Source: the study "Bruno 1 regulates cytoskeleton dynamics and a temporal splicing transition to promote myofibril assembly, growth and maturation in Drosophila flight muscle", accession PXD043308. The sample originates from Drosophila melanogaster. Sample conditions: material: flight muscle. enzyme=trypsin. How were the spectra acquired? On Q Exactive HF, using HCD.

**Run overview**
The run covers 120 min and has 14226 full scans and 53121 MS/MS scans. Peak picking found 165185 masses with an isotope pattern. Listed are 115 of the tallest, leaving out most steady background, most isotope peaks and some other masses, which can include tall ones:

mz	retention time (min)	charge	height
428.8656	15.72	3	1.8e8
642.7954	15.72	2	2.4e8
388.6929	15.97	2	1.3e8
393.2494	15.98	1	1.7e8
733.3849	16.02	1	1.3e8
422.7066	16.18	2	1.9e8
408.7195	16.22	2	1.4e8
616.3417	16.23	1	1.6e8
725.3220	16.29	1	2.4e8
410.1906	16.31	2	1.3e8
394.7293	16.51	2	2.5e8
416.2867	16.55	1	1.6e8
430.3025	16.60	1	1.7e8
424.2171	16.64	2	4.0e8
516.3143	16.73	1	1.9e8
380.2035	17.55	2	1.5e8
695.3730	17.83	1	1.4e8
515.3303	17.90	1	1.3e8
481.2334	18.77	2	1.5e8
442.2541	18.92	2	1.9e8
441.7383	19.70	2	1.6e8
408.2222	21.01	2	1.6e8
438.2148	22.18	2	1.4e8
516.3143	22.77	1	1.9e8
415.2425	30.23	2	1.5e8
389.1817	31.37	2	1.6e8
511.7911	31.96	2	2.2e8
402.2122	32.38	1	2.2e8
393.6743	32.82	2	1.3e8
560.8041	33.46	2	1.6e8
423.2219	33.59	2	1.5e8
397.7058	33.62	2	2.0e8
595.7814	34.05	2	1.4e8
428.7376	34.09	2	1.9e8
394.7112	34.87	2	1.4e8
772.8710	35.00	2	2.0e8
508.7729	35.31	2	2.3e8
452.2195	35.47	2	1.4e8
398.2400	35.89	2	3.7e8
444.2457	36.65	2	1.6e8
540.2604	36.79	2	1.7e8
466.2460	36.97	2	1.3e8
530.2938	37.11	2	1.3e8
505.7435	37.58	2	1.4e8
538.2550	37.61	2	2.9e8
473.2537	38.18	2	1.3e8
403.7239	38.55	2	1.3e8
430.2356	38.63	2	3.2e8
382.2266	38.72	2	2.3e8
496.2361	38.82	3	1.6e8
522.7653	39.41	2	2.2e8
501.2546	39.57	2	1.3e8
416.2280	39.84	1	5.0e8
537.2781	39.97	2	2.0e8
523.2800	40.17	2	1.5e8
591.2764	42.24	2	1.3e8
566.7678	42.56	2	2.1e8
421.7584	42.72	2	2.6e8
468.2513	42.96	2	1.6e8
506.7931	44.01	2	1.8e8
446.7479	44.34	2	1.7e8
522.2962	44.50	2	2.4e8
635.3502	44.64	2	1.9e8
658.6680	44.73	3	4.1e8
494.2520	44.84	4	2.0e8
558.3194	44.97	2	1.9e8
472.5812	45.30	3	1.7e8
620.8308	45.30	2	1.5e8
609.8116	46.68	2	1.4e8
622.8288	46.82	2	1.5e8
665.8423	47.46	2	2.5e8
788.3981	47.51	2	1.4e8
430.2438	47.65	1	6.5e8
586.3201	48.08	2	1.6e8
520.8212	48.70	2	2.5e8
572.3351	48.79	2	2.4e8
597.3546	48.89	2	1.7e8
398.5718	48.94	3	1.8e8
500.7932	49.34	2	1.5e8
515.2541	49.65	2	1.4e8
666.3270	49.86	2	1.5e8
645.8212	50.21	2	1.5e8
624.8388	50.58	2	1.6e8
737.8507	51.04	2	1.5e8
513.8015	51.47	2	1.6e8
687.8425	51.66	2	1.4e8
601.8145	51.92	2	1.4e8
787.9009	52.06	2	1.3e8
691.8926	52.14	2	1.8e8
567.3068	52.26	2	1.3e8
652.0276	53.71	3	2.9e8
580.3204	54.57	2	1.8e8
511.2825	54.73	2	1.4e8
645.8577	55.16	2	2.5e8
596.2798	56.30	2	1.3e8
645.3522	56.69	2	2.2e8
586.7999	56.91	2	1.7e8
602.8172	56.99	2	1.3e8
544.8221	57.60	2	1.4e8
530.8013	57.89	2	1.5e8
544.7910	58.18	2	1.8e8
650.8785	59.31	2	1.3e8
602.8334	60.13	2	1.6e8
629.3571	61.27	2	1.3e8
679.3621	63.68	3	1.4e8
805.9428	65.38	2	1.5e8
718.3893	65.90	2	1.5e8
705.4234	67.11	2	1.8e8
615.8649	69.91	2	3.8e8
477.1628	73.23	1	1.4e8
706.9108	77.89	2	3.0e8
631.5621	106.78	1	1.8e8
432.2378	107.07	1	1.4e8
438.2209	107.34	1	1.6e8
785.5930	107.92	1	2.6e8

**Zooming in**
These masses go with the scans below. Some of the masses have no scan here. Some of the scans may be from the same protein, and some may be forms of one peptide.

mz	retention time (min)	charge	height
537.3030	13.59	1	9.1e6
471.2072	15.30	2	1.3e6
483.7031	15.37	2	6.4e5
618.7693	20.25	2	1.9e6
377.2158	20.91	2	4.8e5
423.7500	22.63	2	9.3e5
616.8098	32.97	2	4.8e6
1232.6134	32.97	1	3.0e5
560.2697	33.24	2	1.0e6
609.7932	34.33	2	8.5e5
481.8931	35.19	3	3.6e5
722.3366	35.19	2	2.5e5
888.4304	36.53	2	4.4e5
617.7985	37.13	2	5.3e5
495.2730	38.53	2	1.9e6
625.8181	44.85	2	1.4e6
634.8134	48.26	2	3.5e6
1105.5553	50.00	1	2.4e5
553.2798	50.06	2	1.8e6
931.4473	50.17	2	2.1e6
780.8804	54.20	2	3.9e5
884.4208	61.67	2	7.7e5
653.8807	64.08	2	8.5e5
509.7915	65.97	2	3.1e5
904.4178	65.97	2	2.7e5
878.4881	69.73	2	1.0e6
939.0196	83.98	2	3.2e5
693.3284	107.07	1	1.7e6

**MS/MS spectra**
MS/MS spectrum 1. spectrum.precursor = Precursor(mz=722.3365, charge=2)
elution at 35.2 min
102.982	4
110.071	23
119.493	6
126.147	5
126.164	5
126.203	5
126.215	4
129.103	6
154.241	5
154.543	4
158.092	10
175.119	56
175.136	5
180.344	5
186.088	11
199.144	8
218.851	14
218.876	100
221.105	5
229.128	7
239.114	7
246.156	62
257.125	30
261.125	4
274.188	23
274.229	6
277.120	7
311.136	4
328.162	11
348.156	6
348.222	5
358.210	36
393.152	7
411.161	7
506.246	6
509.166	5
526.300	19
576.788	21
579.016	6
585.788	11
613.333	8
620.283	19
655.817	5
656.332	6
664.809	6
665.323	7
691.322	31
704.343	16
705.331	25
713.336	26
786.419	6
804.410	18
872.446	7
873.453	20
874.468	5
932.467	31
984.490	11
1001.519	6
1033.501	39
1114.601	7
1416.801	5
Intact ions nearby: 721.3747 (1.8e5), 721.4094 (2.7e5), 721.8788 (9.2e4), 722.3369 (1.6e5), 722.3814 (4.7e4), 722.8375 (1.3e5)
Ion assignments:
| m/z | ion |
|---|---|
| 175.12 | y1 +R |
| 274.19 | y2 +V |
| 620.28 | y5 +GC[Carbamidomethyl]E |
| 691.32 | y6 +A |
| 804.41 | y7 +L |
| 932.47 | y8 +Q |
| 1033.50 | y9 +T |
| 585.79 | y10^2 +H |
| 411.16 | b4 |
| 158.09 | y1-NH3 |
| 576.79 | y10-H2O^2 |
| 655.82 | y12-H2O^2 |
| 393.15 | b4-H2O |
| 713.34 | parent-H2O^2 |
| 110.07 | immonium H |
Best candidate: DGTHTQLAGC[Carbamidomethyl]EVR [0.99]
From: RE50040p (Dmel\CG5510, Q9VCC2)

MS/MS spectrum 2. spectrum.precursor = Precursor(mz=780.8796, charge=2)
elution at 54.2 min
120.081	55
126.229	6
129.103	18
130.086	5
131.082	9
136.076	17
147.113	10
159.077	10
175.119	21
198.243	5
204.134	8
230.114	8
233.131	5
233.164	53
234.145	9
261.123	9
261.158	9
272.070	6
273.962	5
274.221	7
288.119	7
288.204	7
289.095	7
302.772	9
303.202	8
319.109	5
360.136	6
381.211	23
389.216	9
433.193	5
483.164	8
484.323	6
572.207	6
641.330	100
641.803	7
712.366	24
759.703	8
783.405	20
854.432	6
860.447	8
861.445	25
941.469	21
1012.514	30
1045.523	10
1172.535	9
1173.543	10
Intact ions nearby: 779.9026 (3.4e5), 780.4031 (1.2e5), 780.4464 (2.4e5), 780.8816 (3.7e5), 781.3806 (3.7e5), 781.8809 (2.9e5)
Ion assignments:
| m/z | ion |
|---|---|
| 147.11 | y1 +K |
| 234.15 | y2 +S |
| 381.21 | y3 +F |
| 641.33 | y5 +PY |
| 712.37 | y6 +A |
| 783.41 | y7 +A |
| 854.43 | y8 +A |
| 941.47 | y9 +S |
| 1012.51 | y10 +A |
| 1172.54 | y11 +C[Carbamidomethyl] |
| 261.16 | b2 +FI |
| 389.22 | b3 +Q |
| 129.10 | y1-H2O |
| 130.09 | y1-NH3 |
| 641.80 | y12-H2O^2 |
| 233.16 | a2 |
| 131.08 | int. AS-CO |
| 159.08 | int. AS |
| 230.11 | int. ASA |
| 261.12 | int. PY |
| 289.10 | int. QC[Carbamidomethyl] |
| 120.08 | immonium F |
| 136.08 | immonium Y |
| 1173.54 | y11 M+1 |
Best candidate: FIQC[Carbamidomethyl]ASAAAPYFSK [0.99]
From: Apoptosis inhibitor 5 homolog (cass, Q9V431)

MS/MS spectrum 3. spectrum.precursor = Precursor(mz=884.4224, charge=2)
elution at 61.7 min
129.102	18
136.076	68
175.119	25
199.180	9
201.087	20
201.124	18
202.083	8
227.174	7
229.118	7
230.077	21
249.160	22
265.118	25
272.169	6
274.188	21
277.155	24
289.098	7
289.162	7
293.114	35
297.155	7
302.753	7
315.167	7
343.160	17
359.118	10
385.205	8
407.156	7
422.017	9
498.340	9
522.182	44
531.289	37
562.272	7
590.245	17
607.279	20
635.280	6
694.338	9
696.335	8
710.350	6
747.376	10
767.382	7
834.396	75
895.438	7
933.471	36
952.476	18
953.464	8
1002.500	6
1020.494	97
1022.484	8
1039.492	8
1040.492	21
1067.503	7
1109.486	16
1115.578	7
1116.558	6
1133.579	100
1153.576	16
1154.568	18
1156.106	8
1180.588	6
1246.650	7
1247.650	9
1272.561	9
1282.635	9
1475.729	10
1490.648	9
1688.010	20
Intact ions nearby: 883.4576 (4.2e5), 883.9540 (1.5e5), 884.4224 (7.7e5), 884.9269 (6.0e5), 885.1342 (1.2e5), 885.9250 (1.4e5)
Ion assignments:
| m/z | ion |
|---|---|
| 175.12 | y1 +R |
| 289.16 | y2 +N |
| 531.29 | y4 +LE |
| 834.40 | y7 +STD |
| 933.47 | y8 +V |
| 1020.49 | y9 +S |
| 1133.58 | y10 +L |
| 1246.65 | y11 +I |
| 1475.73 | y13 +ND |
| 293.11 | b2 +YE |
| 407.16 | b3 +N |
| 522.18 | b4 +D |
| 1115.58 | y10-H2O |
| 1116.56 | y10-NH3 |
| 265.12 | a2 |
| 199.18 | int. IL-CO |
| 201.12 | int. LS |
| 202.08 | int. ND-CO |
| 227.17 | int. IL |
| 229.12 | int. DI |
| 230.08 | int. ND |
| 343.16 | int. NDI |
| 359.12 | int. END |
| 136.08 | immonium Y |
| 1247.65 | y11 M+1 |
Best candidate: YENDILSVSTDLENR [0.99]
From: RE50040p (Dmel\CG5510, Q9VCC2)

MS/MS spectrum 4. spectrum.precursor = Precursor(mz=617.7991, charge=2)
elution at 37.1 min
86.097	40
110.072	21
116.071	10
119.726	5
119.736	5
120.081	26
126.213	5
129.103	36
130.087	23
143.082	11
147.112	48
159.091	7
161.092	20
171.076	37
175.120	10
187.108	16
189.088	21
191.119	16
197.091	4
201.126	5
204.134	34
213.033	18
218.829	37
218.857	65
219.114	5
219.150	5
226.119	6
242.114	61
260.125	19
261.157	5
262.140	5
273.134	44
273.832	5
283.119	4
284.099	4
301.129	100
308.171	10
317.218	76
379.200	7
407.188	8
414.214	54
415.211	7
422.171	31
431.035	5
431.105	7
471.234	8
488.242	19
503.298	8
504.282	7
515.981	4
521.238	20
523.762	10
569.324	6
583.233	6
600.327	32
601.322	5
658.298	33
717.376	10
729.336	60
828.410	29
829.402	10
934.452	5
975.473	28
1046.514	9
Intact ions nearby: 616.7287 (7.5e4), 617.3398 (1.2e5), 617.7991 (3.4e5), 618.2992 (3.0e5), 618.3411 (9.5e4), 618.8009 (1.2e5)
Ion assignments:
| m/z | ion |
|---|---|
| 147.11 | y1 +K |
| 262.14 | y2 +D |
| 422.17 | y3 +C[Carbamidomethyl] |
| 521.24 | y4 +V |
| 658.30 | y5 +H |
| 729.34 | y6 +A |
| 828.41 | y7 +V |
| 975.47 | y8 +F |
| 488.24 | y8^2 |
| 1046.51 | y9 +A |
| 523.76 | y9^2 |
| 189.09 | b2 +ST |
| 260.13 | b3 +A |
| 407.19 | b4 +F |
| 129.10 | y1-H2O |
| 130.09 | y1-NH3 |
| 171.08 | b2-H2O |
| 242.11 | b3-H2O |
| 161.09 | a2 |
| 379.20 | a4 |
| 191.12 | int. AF-CO |
| 219.11 | int. AF |
| 308.17 | int. VAH |
| 110.07 | immonium H |
| 120.08 | immonium F |
Best candidate: STAFVAHVC[Carbamidomethyl]DK [0.99]
From: Apoptosis inhibitor 5 homolog (cass, Q9V431)

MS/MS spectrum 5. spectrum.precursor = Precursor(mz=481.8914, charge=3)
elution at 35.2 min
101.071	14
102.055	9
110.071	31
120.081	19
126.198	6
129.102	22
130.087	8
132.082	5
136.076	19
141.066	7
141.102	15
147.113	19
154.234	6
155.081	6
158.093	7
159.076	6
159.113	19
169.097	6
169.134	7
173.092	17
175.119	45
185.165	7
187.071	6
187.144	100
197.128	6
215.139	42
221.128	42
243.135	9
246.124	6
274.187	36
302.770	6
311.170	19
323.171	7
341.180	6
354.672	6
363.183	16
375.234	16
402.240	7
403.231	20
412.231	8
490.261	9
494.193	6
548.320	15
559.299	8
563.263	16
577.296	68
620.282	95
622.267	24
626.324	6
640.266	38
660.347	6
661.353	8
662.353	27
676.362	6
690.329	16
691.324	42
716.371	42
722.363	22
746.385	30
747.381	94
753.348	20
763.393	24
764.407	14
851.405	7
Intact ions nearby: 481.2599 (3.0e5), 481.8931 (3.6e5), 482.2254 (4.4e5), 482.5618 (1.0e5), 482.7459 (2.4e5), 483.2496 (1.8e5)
The same neutral mass as scan 1, at another charge and at about the same time. The peaks in common include that scan's y1, y2, y5 and y6.
Ion assignments:
| m/z | ion |
|---|---|
| 175.12 | y1 +R |
| 274.19 | y2 +V |
| 403.23 | y3 +E |
| 563.26 | y4 +C[Carbamidomethyl] |
| 620.28 | y5 +G |
| 691.32 | y6 +A |
| 640.27 | b6 |
| 753.35 | b7 +L |
| 158.09 | y1-NH3 |
| 494.19 | b5-H2O |
| 622.27 | b6-H2O |
| 101.07 | immonium Q |
| 102.06 | immonium E |
| 110.07 | immonium H |
Best candidate: DGTHTQLAGC[Carbamidomethyl]EVR [0.99]
From: RE50040p (Dmel\CG5510, Q9VCC2)

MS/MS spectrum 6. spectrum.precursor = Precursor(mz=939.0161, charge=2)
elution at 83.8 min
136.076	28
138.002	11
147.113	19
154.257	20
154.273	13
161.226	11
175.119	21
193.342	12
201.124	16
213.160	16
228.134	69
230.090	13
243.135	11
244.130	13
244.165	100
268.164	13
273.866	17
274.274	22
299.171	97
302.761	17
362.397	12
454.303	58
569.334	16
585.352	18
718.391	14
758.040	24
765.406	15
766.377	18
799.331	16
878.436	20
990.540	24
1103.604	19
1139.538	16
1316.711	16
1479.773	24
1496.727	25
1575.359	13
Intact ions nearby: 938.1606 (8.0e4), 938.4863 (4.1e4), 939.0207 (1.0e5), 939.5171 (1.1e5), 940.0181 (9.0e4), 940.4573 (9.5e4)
Ion assignments:
| m/z | ion |
|---|---|
| 147.11 | y1 +K |
| 244.17 | y2 +P |
| 454.30 | y4 +PL |
| 585.35 | y5 +M |
| 990.54 | y8 +LEY |
| 1103.60 | y9 +L |
| 1316.71 | y11 +NV |
| 1479.77 | y12 +Y |
| 228.13 | b2 +IN |
| 299.17 | b3 +A |
| 213.16 | int. VL |
| 243.14 | int. LE |
| 136.08 | immonium Y |
Best candidate: INAVYNVLLEYMPLPK [0.99]
From: Apoptosis inhibitor 5 homolog (cass, Q9V431)

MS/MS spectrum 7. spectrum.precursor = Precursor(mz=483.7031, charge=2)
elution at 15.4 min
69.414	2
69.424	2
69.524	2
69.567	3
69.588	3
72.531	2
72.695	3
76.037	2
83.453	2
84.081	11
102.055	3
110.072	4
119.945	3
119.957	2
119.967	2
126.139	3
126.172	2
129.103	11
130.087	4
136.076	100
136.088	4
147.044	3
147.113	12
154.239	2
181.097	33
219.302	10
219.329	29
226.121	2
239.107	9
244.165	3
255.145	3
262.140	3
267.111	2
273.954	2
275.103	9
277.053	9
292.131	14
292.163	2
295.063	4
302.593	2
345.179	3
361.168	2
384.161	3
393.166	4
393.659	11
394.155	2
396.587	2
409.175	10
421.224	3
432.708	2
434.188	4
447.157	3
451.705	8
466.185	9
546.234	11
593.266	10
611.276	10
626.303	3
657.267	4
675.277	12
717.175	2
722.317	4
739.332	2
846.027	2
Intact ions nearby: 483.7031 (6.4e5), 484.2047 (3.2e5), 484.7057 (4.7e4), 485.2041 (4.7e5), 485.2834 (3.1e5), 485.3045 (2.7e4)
Ion assignments:
| m/z | ion |
|---|---|
| 147.11 | y1 +K |
| 262.14 | y2 +D |
| 409.18 | y3 +M[Oxidation] |
| 546.23 | y4 +H |
| 675.28 | y5 +E |
| 292.13 | b2 +YQ |
| 129.10 | y1-H2O |
| 130.09 | y1-NH3 |
| 345.18 | y3-CH4SO |
| 611.28 | y5-CH4SO |
| 657.27 | y5-H2O |
| 393.17 | y6-H2O^2 |
| 393.66 | y6-NH3^2 |
| 275.10 | b2-NH3 |
| 451.71 | parent-CH4SO^2 |
| 267.11 | int. EH |
| 84.08 | immonium K-NH3 |
| 102.06 | immonium E |
| 110.07 | immonium H |
| 136.08 | immonium Y |
Best candidate: YQEHM[Oxidation]DK [0.99]
From: Small ribosomal subunit protein uS15m (bonsai, Q8WTC1)

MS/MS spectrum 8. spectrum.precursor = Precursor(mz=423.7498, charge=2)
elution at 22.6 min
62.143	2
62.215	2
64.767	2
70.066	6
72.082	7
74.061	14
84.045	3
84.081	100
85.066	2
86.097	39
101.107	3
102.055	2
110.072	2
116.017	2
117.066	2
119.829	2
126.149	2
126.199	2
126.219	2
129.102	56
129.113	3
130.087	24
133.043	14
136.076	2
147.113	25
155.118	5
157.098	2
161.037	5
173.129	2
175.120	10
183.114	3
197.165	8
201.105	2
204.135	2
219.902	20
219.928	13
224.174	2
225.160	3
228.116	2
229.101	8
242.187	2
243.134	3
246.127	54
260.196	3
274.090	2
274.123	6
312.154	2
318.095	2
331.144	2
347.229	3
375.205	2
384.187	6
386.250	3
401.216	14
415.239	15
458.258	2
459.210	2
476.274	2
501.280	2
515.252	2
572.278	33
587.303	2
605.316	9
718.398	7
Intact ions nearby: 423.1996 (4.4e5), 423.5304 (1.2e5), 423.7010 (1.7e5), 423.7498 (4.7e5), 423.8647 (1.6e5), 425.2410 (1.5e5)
Ion assignments:
| m/z | ion |
|---|---|
| 147.11 | y1 +K |
| 260.20 | y2 +L |
| 347.23 | y3 +S |
| 476.27 | y4 +E |
| 605.32 | y5 +E |
| 718.40 | y6 +L |
| 242.19 | b2 +KL |
| 587.30 | b5 +EES |
| 129.10 | y1-H2O |
| 130.09 | y1-NH3 |
| 458.26 | y4-H2O |
| 224.17 | b2-H2O |
| 225.16 | b2-NH3 |
| 101.11 | a1 |
| 415.24 | parent-NH3^2 |
| 459.21 | int. LEES |
| 84.05 | immonium E-H2O |
| 84.08 | immonium K-NH3 |
| 86.10 | immonium L/I |
| 102.06 | immonium E |
Best candidate: KLEESLK [0.98]
From: Apoptosis inhibitor 5 homolog (cass, Q9V431)

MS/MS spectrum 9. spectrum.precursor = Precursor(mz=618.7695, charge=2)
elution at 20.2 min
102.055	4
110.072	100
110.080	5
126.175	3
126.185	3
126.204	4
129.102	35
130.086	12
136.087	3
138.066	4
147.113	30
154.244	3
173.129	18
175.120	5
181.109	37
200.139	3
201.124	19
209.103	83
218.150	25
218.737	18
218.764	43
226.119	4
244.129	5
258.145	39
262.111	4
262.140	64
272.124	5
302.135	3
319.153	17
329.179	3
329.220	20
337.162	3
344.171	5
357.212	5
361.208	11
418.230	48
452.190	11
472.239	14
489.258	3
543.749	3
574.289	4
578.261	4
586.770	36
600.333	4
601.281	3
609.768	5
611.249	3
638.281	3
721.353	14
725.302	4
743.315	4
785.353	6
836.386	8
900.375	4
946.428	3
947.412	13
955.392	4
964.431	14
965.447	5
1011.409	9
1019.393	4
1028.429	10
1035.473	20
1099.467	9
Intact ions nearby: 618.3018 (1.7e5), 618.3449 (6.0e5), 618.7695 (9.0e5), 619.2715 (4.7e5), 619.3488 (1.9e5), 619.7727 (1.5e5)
Ion assignments:
| m/z | ion |
|---|---|
| 147.11 | y1 +K |
| 218.15 | y2 +A |
| 638.28 | y6 |
| 785.35 | y7 +F |
| 900.38 | y8 +D |
| 1028.43 | y9 +Q |
| 1099.47 | y10 +A |
| 209.10 | b2 +HA |
| 337.16 | b3 +Q |
| 452.19 | b4 +D |
| 743.32 | b7 +FGS |
| 1019.39 | b9 +M[Oxidation]E |
| 129.10 | y1-H2O |
| 130.09 | y1-NH3 |
| 200.14 | y2-H2O |
| 201.12 | y2-NH3 |
| 329.18 | y3-H2O |
| 721.35 | y7-CH4SO |
| 964.43 | y9-CH4SO |
| 1011.41 | y9-NH3 |
| 1035.47 | y10-CH4SO |
| 319.15 | b3-H2O |
| 725.30 | b7-H2O |
| 955.39 | b9-CH4SO |
| 181.11 | a2 |
| 586.77 | parent-CH4SO^2 |
| 609.77 | parent-H2O^2 |
| 102.06 | immonium E |
| 110.07 | immonium H |
Best candidate: HAQDFGSM[Oxidation]EAK [0.99]
From: Small ribosomal subunit protein uS15m (bonsai, Q8WTC1)

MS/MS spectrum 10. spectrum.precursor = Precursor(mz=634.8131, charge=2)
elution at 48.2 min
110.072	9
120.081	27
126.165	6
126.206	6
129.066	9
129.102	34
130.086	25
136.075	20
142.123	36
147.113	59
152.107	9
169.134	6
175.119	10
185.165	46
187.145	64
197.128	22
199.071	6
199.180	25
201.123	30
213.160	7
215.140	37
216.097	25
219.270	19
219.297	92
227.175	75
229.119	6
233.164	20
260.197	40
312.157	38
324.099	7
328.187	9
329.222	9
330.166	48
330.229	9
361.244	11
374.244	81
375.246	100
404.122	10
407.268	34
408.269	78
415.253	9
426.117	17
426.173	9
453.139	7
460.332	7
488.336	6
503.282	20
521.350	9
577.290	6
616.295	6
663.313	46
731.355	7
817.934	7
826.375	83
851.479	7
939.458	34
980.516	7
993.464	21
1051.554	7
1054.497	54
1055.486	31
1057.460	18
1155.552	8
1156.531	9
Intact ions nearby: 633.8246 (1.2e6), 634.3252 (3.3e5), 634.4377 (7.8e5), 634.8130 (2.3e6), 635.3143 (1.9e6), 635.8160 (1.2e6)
Ion assignments:
| m/z | ion |
|---|---|
| 147.11 | y1 +K |
| 260.20 | y2 +L |
| 374.24 | y3 +N |
| 503.28 | y4 +E |
| 663.31 | y5 +C[Carbamidomethyl] |
| 826.38 | y6 +Y |
| 939.46 | y7 +I |
| 1054.50 | y8 +D |
| 1155.55 | y9 +T |
| 215.14 | b2 +LT |
| 330.17 | b3 +D |
| 129.10 | y1-H2O |
| 130.09 | y1-NH3 |
| 197.13 | b2-H2O |
| 312.16 | b3-H2O |
| 187.15 | a2 |
| 201.12 | int. DI-CO |
| 229.12 | int. DI |
| 324.10 | int. YC[Carbamidomethyl] |
| 404.12 | int. C[Carbamidomethyl]EN |
| 136.08 | immonium Y |
Best candidate: LTDIYC[Carbamidomethyl]ENLK [0.99]
From: Small ribosomal subunit protein uS15m (bonsai, Q8WTC1)

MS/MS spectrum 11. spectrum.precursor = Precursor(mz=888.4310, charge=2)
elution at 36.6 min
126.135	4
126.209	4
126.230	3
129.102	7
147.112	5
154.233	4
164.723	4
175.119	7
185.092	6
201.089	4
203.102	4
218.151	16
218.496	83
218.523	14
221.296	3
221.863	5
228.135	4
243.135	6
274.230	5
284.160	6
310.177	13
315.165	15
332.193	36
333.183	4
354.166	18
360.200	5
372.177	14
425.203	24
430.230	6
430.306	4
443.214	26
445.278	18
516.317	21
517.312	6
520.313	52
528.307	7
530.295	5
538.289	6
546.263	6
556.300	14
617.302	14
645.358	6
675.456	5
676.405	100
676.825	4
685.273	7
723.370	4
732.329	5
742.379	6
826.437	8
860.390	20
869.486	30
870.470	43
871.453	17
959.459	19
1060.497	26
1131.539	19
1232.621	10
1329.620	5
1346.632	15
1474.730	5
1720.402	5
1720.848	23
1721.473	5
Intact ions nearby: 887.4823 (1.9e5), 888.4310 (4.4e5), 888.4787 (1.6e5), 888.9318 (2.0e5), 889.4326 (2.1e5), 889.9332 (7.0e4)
Ion assignments:
| m/z | ion |
|---|---|
| 175.12 | y1 +R |
| 360.20 | y3 +GQ |
| 546.26 | y5 +GE |
| 617.30 | y6 +A |
| 732.33 | y7 +D |
| 860.39 | y8 +Q |
| 959.46 | y9 +V |
| 1060.50 | y10 +T |
| 1131.54 | y11 +A |
| 1346.63 | y13 +NT |
| 203.10 | b2 +TT |
| 430.23 | b4 +VQ |
| 185.09 | b2-H2O |
| 284.16 | b3-H2O |
Best candidate: TTVQNTATVQDAGEGQR [0.99]
From: GM01519p (Pld3, Q9VIF2)

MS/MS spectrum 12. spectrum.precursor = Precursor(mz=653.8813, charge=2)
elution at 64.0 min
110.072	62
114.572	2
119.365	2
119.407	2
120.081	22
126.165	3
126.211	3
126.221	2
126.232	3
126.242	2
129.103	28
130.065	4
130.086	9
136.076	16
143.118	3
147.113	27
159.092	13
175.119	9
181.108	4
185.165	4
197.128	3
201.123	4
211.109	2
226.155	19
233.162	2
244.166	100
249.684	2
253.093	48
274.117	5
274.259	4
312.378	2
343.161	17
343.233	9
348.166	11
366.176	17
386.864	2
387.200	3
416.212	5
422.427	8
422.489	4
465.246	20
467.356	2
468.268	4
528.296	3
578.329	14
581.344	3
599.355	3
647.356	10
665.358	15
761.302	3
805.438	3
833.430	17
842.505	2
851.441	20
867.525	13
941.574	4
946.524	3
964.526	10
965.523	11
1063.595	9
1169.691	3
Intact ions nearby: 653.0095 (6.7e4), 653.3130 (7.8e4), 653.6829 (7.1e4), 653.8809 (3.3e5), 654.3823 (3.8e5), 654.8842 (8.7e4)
Ion assignments:
| m/z | ion |
|---|---|
| 147.11 | y1 +K |
| 244.17 | y2 +P |
| 343.23 | y3 +V |
| 842.51 | y7 |
| 941.57 | y8 +V |
| 1169.69 | y10 +DI |
| 253.09 | b2 +HD |
| 366.18 | b3 +I |
| 465.25 | b4 +V |
| 578.33 | b5 +L |
| 665.36 | b6 +S |
| 851.44 | b7 +W |
| 964.53 | b8 +I |
| 1063.60 | b9 +V |
| 129.10 | y1-H2O |
| 130.09 | y1-NH3 |
| 226.16 | y2-H2O |
| 348.17 | b3-H2O |
| 647.36 | b6-H2O |
| 833.43 | b7-H2O |
| 197.13 | int. VP |
| 201.12 | int. LS |
| 274.12 | int. SW |
| 387.20 | int. LSW |
| 110.07 | immonium H |
| 159.09 | immonium W |
| 965.52 | b8 M+1 |
Best candidate: HDIVLSWIVPK [0.99]
From: Apoptosis inhibitor 5 homolog (cass, Q9V431)

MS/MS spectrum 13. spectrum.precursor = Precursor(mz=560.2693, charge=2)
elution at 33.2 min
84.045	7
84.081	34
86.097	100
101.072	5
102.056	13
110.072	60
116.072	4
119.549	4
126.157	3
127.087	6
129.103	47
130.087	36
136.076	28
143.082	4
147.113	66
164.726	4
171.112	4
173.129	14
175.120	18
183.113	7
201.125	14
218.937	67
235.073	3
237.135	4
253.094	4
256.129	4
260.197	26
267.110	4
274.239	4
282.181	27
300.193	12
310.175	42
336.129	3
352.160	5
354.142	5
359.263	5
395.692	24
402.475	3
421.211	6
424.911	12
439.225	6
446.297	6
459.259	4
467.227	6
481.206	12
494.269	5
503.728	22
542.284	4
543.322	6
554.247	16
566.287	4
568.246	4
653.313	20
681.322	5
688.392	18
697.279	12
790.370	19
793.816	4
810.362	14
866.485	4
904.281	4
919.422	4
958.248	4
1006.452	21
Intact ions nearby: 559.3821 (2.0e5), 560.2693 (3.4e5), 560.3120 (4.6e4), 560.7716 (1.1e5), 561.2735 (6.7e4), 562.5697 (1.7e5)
Ion assignments:
| m/z | ion |
|---|---|
| 147.11 | y1 +K |
| 310.18 | y2 +Y |
| 439.23 | y3 +E |
| 554.25 | y4 +D |
| 653.31 | y5 +V |
| 790.37 | y6 +H |
| 395.69 | y6^2 |
| 919.42 | y7 +E |
| 1006.45 | y8 +S |
| 503.73 | y8^2 |
| 201.13 | b2 +IS |
| 467.23 | b4 +EH |
| 566.29 | b5 +V |
| 681.32 | b6 +D |
| 810.36 | b7 +E |
| 129.10 | y1-H2O |
| 130.09 | y1-NH3 |
| 421.21 | y3-H2O |
| 183.11 | b2-H2O |
| 173.13 | a2 |
| 237.14 | int. HV |
| 267.11 | int. EH |
| 336.13 | int. SEH-H2O |
| 352.16 | int. HVD |
| 354.14 | int. SEH |
| 481.21 | int. EHVD |
| 84.05 | immonium E-H2O |
| 84.08 | immonium K-NH3 |
| 86.10 | immonium L/I |
| 102.06 | immonium E |
| 110.07 | immonium H |
| 136.08 | immonium Y |
Best candidate: ISEHVDEYK [0.99]
From: Apoptosis inhibitor 5 homolog (cass, Q9V431)

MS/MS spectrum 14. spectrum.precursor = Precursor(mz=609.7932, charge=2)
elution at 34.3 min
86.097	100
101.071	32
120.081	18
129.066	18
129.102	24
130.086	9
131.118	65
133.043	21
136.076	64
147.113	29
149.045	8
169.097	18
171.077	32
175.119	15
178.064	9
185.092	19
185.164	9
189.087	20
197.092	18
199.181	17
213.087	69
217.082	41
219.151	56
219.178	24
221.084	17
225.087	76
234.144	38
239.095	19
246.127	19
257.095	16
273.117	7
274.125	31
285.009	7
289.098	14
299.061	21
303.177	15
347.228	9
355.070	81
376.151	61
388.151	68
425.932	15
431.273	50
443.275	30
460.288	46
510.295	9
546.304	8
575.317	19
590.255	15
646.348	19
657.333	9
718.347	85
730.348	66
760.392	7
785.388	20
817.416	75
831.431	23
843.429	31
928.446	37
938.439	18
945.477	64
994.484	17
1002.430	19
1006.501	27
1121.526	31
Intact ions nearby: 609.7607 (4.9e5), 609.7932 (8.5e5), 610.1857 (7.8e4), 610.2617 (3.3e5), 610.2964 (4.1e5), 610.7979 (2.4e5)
Ion assignments:
| m/z | ion |
|---|---|
| 175.12 | y1 +R |
| 460.29 | y4 +ATI |
| 575.32 | y5 +D |
| 646.35 | y6 +A |
| 760.39 | y7 +N |
| 817.42 | y8 +G |
| 945.48 | y9 +Q |
| 274.13 | b2 +LC[Carbamidomethyl] |
| 928.45 | y9-NH3 |
| 246.13 | a2 |
| 86.10 | immonium L/I |
| 101.07 | immonium Q |
| 133.04 | immonium C(cam) |
Best candidate: LC[Carbamidomethyl]QGNADATIR [0.90]
From: Apoptosis inhibitor 5 homolog (cass, Q9V431)

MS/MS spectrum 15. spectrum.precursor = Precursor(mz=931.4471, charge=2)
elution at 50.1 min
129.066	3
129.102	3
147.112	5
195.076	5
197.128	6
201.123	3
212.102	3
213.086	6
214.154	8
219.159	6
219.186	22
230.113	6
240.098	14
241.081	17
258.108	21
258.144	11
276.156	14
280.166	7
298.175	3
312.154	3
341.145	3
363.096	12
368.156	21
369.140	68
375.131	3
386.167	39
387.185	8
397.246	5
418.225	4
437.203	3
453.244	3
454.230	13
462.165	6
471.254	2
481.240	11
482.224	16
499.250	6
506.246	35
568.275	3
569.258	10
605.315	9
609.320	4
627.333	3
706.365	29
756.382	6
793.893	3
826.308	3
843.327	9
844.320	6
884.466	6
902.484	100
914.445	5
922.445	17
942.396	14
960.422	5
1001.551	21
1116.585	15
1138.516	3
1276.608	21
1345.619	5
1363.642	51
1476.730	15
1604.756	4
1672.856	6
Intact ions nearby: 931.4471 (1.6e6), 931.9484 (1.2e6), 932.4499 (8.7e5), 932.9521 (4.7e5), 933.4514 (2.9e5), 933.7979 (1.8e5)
Ion assignments:
| m/z | ion |
|---|---|
| 147.11 | y1 +K |
| 276.16 | y2 +E |
| 506.25 | y4 +TE |
| 605.32 | y5 +V |
| 706.37 | y6 +T |
| 902.48 | y8 +PV |
| 1001.55 | y9 +V |
| 1116.59 | y10 +D |
| 1276.61 | y11 +C[Carbamidomethyl] |
| 1363.64 | y12 +S |
| 1476.73 | y13 +I |
| 258.11 | b2 +QE |
| 386.17 | b3 +Q |
| 499.25 | b4 +I |
| 960.42 | b8 |
| 129.10 | y1-H2O |
| 258.14 | y2-H2O |
| 387.19 | y3-H2O |
| 884.47 | y8-H2O |
| 1345.62 | y12-H2O |
| 793.89 | y14-H2O^2 |
| 240.10 | b2-H2O |
| 241.08 | b2-NH3 |
| 368.16 | b3-H2O |
| 369.14 | b3-NH3 |
| 481.24 | b4-H2O |
| 482.22 | b4-NH3 |
| 568.28 | b5-H2O |
| 569.26 | b5-NH3 |
| 843.33 | b7-H2O |
| 844.32 | b7-NH3 |
| 942.40 | b8-H2O |
| 1138.52 | b10-H2O |
| 230.11 | a2 |
| 471.25 | a4 |
| 922.45 | parent-H2O^2 |
| 197.13 | int. VP |
| 201.12 | int. IS |
| 280.17 | int. PVT-H2O |
| 298.18 | int. PVT |
| 312.15 | int. DVP |
| 363.10 | int. SC[Carbamidomethyl]D |
| 375.13 | int. C[Carbamidomethyl]DV |
| 397.25 | int. VPVT |
| 462.17 | int. SC[Carbamidomethyl]DV |
| 627.33 | int. PVTVTE |
Best candidate: QEQISC[Carbamidomethyl]DVPVTVTEEK [0.99]
From: Small ribosomal subunit protein uS15m (bonsai, Q8WTC1)

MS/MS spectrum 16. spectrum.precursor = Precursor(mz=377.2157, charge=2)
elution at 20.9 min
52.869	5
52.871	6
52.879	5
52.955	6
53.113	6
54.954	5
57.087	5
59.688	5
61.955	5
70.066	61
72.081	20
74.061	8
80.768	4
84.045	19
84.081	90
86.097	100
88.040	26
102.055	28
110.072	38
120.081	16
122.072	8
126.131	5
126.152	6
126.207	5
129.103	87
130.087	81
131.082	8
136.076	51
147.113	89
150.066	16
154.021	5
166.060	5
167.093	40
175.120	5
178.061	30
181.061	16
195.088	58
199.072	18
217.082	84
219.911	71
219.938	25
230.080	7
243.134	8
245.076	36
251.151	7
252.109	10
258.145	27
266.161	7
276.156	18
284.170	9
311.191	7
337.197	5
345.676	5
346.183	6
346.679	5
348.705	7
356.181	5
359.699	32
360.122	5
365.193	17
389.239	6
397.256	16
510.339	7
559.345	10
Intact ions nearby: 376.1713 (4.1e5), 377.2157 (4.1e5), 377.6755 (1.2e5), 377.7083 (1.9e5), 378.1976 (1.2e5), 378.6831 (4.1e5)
Ion assignments:
| m/z | ion |
|---|---|
| 147.11 | y1 +K |
| 276.16 | y2 +E |
| 389.24 | y3 +L |
| 559.35 | y5 +GL |
| 348.71 | y6^2 +H |
| 195.09 | b2 +GH |
| 252.11 | b3 +G |
| 365.19 | b4 +L |
| 129.10 | y1-H2O |
| 130.09 | y1-NH3 |
| 258.15 | y2-H2O |
| 167.09 | a2 |
| 337.20 | a4 |
| 84.05 | immonium E-H2O |
| 84.08 | immonium K-NH3 |
| 86.10 | immonium L/I |
| 102.06 | immonium E |
| 110.07 | immonium H |
Best candidate: GHGLLEK [0.99]
From: GM01519p (Pld3, Q9VIF2)

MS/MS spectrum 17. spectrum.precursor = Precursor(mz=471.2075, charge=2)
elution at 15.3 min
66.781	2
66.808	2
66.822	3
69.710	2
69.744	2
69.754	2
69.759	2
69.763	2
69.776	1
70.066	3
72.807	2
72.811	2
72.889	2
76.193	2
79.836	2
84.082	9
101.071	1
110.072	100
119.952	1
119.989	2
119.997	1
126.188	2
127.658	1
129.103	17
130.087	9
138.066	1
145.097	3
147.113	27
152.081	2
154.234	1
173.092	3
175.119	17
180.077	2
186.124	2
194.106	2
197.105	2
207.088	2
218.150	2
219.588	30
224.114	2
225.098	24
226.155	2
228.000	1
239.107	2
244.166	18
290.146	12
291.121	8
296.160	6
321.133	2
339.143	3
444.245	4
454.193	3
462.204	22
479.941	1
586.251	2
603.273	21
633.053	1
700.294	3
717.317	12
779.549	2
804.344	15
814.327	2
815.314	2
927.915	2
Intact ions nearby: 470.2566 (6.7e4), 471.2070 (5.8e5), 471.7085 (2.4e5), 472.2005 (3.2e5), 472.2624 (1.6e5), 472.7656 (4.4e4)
Ion assignments:
| m/z | ion |
|---|---|
| 175.12 | y1 +R |
| 290.15 | y2 +D |
| 603.27 | y5 +PSE |
| 717.32 | y6 +N |
| 804.34 | y7 +S |
| 225.10 | b2 +HS |
| 339.14 | b3 +N |
| 586.25 | y5-NH3 |
| 700.29 | y6-NH3 |
| 207.09 | b2-H2O |
| 321.13 | b3-H2O |
| 197.11 | a2 |
| 462.20 | parent-H2O^2 |
| 70.07 | immonium P |
| 110.07 | immonium H |
Best candidate: HSNPSEDR [0.99]
From: GM01519p (Pld3, Q9VIF2)

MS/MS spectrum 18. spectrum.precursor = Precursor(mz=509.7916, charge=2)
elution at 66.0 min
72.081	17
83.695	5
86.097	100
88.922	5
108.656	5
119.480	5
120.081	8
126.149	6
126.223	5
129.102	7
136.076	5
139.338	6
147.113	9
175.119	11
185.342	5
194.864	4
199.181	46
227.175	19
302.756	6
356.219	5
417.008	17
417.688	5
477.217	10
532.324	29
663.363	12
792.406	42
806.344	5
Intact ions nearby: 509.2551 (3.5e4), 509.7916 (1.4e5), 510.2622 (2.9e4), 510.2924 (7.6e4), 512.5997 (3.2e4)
Ion assignments:
| m/z | ion |
|---|---|
| 175.12 | y1 +R |
| 532.32 | y4 +PFI |
| 663.36 | y5 +M |
| 792.41 | y6 +E |
| 227.18 | b2 +LL |
| 356.22 | b3 +E |
| 199.18 | a2 |
| 86.10 | immonium L/I |
| 120.08 | immonium F |
Best candidate: LLEMPFIR [0.98]
From: mitogen-activated protein kinase kinase (Mkk4, Q7KPX5)

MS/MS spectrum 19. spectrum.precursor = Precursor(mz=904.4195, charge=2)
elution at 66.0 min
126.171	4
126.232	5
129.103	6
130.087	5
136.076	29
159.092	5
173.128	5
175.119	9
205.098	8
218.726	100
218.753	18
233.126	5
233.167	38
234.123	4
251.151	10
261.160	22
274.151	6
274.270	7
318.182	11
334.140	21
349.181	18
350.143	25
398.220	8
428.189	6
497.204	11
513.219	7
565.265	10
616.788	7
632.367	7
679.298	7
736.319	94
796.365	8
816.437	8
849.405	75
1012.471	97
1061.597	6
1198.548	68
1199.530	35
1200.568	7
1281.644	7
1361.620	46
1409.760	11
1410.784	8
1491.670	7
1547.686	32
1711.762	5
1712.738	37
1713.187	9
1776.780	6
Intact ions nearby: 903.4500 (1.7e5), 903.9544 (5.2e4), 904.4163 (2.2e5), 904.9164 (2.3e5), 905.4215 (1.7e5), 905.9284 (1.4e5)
Ion assignments:
| m/z | ion |
|---|---|
| 175.12 | y1 +R |
| 349.18 | y3 +SS |
| 565.27 | y5 +SE |
| 679.30 | y6 +N |
| 736.32 | y7 +G |
| 849.41 | y8 +L |
| 1012.47 | y9 +Y |
| 1198.55 | y10 +W |
| 1361.62 | y11 +Y |
| 1547.69 | y13 +GE |
| 261.16 | b2 +IF |
| 318.18 | b3 +G |
| 796.37 | b6 +EYW |
| 233.17 | a2 |
| 205.10 | int. FG |
| 334.14 | int. FGE |
| 497.20 | int. FGEY |
| 136.08 | immonium Y |
| 159.09 | immonium W |
Best candidate: IFGEYWYLGNSESSR [0.99]
From: GM01519p (Pld3, Q9VIF2)

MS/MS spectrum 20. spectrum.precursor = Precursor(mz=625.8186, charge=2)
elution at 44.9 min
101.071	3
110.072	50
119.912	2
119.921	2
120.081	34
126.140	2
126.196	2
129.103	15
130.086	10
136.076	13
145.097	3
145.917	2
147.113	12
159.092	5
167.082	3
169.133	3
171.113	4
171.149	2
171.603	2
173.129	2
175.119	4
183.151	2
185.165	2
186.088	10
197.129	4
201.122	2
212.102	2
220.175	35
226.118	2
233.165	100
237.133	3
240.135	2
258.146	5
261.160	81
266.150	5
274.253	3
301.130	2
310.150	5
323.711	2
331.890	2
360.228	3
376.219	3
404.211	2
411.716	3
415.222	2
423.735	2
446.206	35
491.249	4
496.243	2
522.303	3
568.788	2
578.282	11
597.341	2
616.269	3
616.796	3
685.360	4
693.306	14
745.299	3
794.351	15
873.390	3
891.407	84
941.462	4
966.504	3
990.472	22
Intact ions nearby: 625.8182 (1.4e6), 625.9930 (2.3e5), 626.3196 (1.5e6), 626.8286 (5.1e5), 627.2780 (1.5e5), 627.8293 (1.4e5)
Ion assignments:
| m/z | ion |
|---|---|
| 147.11 | y1 +K |
| 404.21 | y3 +QE |
| 491.25 | y4 +S |
| 578.28 | y5 +S |
| 693.31 | y6 +D |
| 794.35 | y7 +T |
| 891.41 | y8 +P |
| 446.21 | y8^2 |
| 990.47 | y9 +V |
| 261.16 | b2 +FI |
| 360.23 | b3 +V |
| 129.10 | y1-H2O |
| 130.09 | y1-NH3 |
| 258.15 | y2-H2O |
| 873.39 | y8-H2O |
| 233.17 | a2 |
| 169.13 | int. VP-CO |
| 197.13 | int. VP |
| 101.07 | immonium Q |
| 120.08 | immonium F |
Best candidate: FIVPTDSSQEK [0.99]
From: GM01519p (Pld3, Q9VIF2)

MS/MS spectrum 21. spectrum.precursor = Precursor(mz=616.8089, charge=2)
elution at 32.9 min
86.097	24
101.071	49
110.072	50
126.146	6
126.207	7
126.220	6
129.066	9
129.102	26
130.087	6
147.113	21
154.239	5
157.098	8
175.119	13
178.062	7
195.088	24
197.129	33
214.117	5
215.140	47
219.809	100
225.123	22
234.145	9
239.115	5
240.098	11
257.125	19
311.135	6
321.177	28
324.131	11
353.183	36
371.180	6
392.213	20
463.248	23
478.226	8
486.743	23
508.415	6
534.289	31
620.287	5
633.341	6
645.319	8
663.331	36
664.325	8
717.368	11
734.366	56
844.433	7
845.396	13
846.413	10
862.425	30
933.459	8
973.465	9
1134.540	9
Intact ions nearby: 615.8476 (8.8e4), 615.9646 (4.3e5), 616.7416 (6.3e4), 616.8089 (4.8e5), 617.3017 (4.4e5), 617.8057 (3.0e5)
Ion assignments:
| m/z | ion |
|---|---|
| 147.11 | y1 +K |
| 234.15 | y2 +S |
| 321.18 | y3 +S |
| 392.21 | y4 +A |
| 463.25 | y5 +A |
| 534.29 | y6 +A |
| 663.33 | y7 +E |
| 734.37 | y8 +A |
| 862.43 | y9 +Q |
| 129.10 | y1-H2O |
| 130.09 | y1-NH3 |
| 645.32 | y7-H2O |
| 845.40 | y9-NH3 |
| 973.47 | y10-NH3 |
| 486.74 | y10-H2O^2 |
| 225.12 | b2-H2O |
| 353.18 | b3-H2O |
| 215.14 | a2 |
| 214.12 | int. AAA |
| 257.13 | int. QQ |
| 86.10 | immonium L/I |
| 101.07 | immonium Q |
Best candidate: ELQQAEAAASSK [0.99]
From: Small ribosomal subunit protein uS15m (bonsai, Q8WTC1)

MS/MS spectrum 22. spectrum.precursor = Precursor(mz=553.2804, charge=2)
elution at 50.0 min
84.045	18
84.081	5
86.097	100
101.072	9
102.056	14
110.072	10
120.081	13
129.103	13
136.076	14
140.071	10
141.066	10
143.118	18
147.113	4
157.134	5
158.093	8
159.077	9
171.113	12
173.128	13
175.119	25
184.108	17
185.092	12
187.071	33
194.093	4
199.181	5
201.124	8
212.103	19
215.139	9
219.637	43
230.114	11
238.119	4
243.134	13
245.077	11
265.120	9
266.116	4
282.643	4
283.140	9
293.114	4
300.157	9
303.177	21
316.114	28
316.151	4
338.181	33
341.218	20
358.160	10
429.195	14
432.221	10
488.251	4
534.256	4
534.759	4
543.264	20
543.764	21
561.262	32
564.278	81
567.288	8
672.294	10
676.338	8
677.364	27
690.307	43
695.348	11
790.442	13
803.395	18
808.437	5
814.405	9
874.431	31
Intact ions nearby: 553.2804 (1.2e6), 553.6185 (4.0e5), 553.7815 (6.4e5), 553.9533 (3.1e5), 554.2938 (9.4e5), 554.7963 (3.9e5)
Ion assignments:
| m/z | ion |
|---|---|
| 175.12 | y1 +R |
| 338.18 | y2 +Y |
| 564.28 | y4 +PE |
| 282.64 | y4^2 |
| 677.36 | y5 +L |
| 790.44 | y6 +L |
| 187.07 | b2 +AD |
| 316.11 | b3 +E |
| 429.20 | b4 +L |
| 158.09 | y1-NH3 |
| 159.08 | a2 |
| 358.16 | int. DEL |
| 84.05 | immonium E-H2O |
| 86.10 | immonium L/I |
| 102.06 | immonium E |
| 136.08 | immonium Y |
Best candidate: ADELLPEYR [0.99]
From: Small ribosomal subunit protein uS15m (bonsai, Q8WTC1)

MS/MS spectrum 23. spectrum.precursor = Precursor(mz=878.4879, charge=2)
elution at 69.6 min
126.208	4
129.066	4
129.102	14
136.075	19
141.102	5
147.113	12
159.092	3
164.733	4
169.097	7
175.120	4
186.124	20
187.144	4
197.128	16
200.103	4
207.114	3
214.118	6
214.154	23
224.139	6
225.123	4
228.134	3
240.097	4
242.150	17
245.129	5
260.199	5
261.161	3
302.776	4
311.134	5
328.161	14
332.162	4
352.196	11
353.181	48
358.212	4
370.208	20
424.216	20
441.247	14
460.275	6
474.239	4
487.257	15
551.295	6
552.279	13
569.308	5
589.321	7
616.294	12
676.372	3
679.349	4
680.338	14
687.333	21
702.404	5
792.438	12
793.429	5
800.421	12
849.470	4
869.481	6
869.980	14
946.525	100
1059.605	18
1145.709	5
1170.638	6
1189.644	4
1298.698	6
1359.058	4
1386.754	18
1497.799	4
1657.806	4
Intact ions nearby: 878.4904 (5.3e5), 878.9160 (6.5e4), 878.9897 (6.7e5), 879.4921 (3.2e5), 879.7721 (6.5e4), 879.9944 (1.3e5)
Ion assignments:
| m/z | ion |
|---|---|
| 147.11 | y1 +K |
| 260.20 | y2 +I |
| 460.28 | y4 +EA |
| 589.32 | y5 +E |
| 702.40 | y6 +L |
| 849.47 | y7 +F |
| 946.53 | y8 +P |
| 1059.61 | y9 +I |
| 1386.75 | y12 +AQQ |
| 242.15 | b2 +QL |
| 370.21 | b3 +Q |
| 441.25 | b4 +A |
| 569.31 | b5 +Q |
| 129.10 | y1-H2O |
| 1170.64 | y10-NH3 |
| 1298.70 | y11-NH3 |
| 1497.80 | y13-NH3 |
| 224.14 | b2-H2O |
| 225.12 | b2-NH3 |
| 352.20 | b3-H2O |
| 353.18 | b3-NH3 |
| 424.22 | b4-NH3 |
| 551.30 | b5-H2O |
| 552.28 | b5-NH3 |
| 679.35 | b6-H2O |
| 680.34 | b6-NH3 |
| 792.44 | b7-H2O |
| 793.43 | b7-NH3 |
| 214.15 | a2 |
| 869.48 | parent-H2O^2 |
| 869.98 | parent-NH3^2 |
| 200.10 | int. QA |
| 245.13 | int. PF |
| 261.16 | int. FL |
| 328.16 | int. QAQ |
| 358.21 | int. IPF |
| 487.26 | int. PFLE |
| 616.29 | int. PFLEE |
| 687.33 | int. PFLEEA |
Best candidate: QLQAQQIPFLEEAIK [0.99]
From: Small ribosomal subunit protein uS15m (bonsai, Q8WTC1)

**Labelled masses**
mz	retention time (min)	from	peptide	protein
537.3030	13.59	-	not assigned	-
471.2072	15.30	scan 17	HSNPSEDR	Pld3
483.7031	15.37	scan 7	YQEHM[Oxidation]DK	bonsai
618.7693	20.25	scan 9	HAQDFGSM[Oxidation]EAK	bonsai
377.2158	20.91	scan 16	GHGLLEK	Pld3
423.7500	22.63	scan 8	KLEESLK	cass
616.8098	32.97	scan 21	ELQQAEAAASSK	bonsai
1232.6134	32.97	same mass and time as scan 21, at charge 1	ELQQAEAAASSK	bonsai
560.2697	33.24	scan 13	ISEHVDEYK	cass
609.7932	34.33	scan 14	LC[Carbamidomethyl]QGNADATIR	cass
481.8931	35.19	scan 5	DGTHTQLAGC[Carbamidomethyl]EVR	RE50040p (Q9VCC2)
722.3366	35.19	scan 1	DGTHTQLAGC[Carbamidomethyl]EVR	RE50040p (Q9VCC2)
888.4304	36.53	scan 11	TTVQNTATVQDAGEGQR	Pld3
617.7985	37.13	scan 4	STAFVAHVC[Carbamidomethyl]DK	cass
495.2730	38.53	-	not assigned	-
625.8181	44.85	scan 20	FIVPTDSSQEK	Pld3
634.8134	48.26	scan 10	LTDIYC[Carbamidomethyl]ENLK	bonsai
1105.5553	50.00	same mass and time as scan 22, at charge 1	ADELLPEYR	bonsai
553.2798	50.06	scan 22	ADELLPEYR	bonsai
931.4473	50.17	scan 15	QEQISC[Carbamidomethyl]DVPVTVTEEK	bonsai
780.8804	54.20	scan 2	FIQC[Carbamidomethyl]ASAAAPYFSK	cass
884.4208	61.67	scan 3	YENDILSVSTDLENR	RE50040p (Q9VCC2)
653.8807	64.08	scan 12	HDIVLSWIVPK	cass
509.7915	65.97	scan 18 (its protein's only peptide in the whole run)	LLEMPFIR	Mkk4 (rests on one peptide)
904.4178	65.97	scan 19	IFGEYWYLGNSESSR	Pld3
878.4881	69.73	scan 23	QLQAQQIPFLEEAIK	bonsai
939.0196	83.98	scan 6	INAVYNVLLEYMPLPK	cass
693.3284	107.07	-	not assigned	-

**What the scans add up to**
- Scans 1, 3 and 5: 2 peptides of RE50040p (Dmel\CG5510, Q9VCC2). These scans cover residues 173-185 and 199-213 of its 329 residues.
- Scans 2, 4, 6, 8, 12, 13 and 14: 7 peptides of Apoptosis inhibitor 5 homolog (cass, Q9V431). These scans cover residues 21-29, 89-99, 243-256, 260-270, 314-329, 394-400 and 441-451 of its 536 residues.
- Scans 7, 9, 10, 15, 21, 22 and 23: 7 peptides of Small ribosomal subunit protein uS15m (bonsai, Q8WTC1). These scans cover residues 54-62, 103-113, 124-130, 193-202, 212-226, 233-248 and 261-272 of its 280 residues.
- Scans 11, 16, 17, 19 and 20: 5 peptides of GM01519p (Pld3, Q9VIF2). These scans cover residues 20-36, 76-82, 259-273, 382-389 and 411-421 of its 494 residues.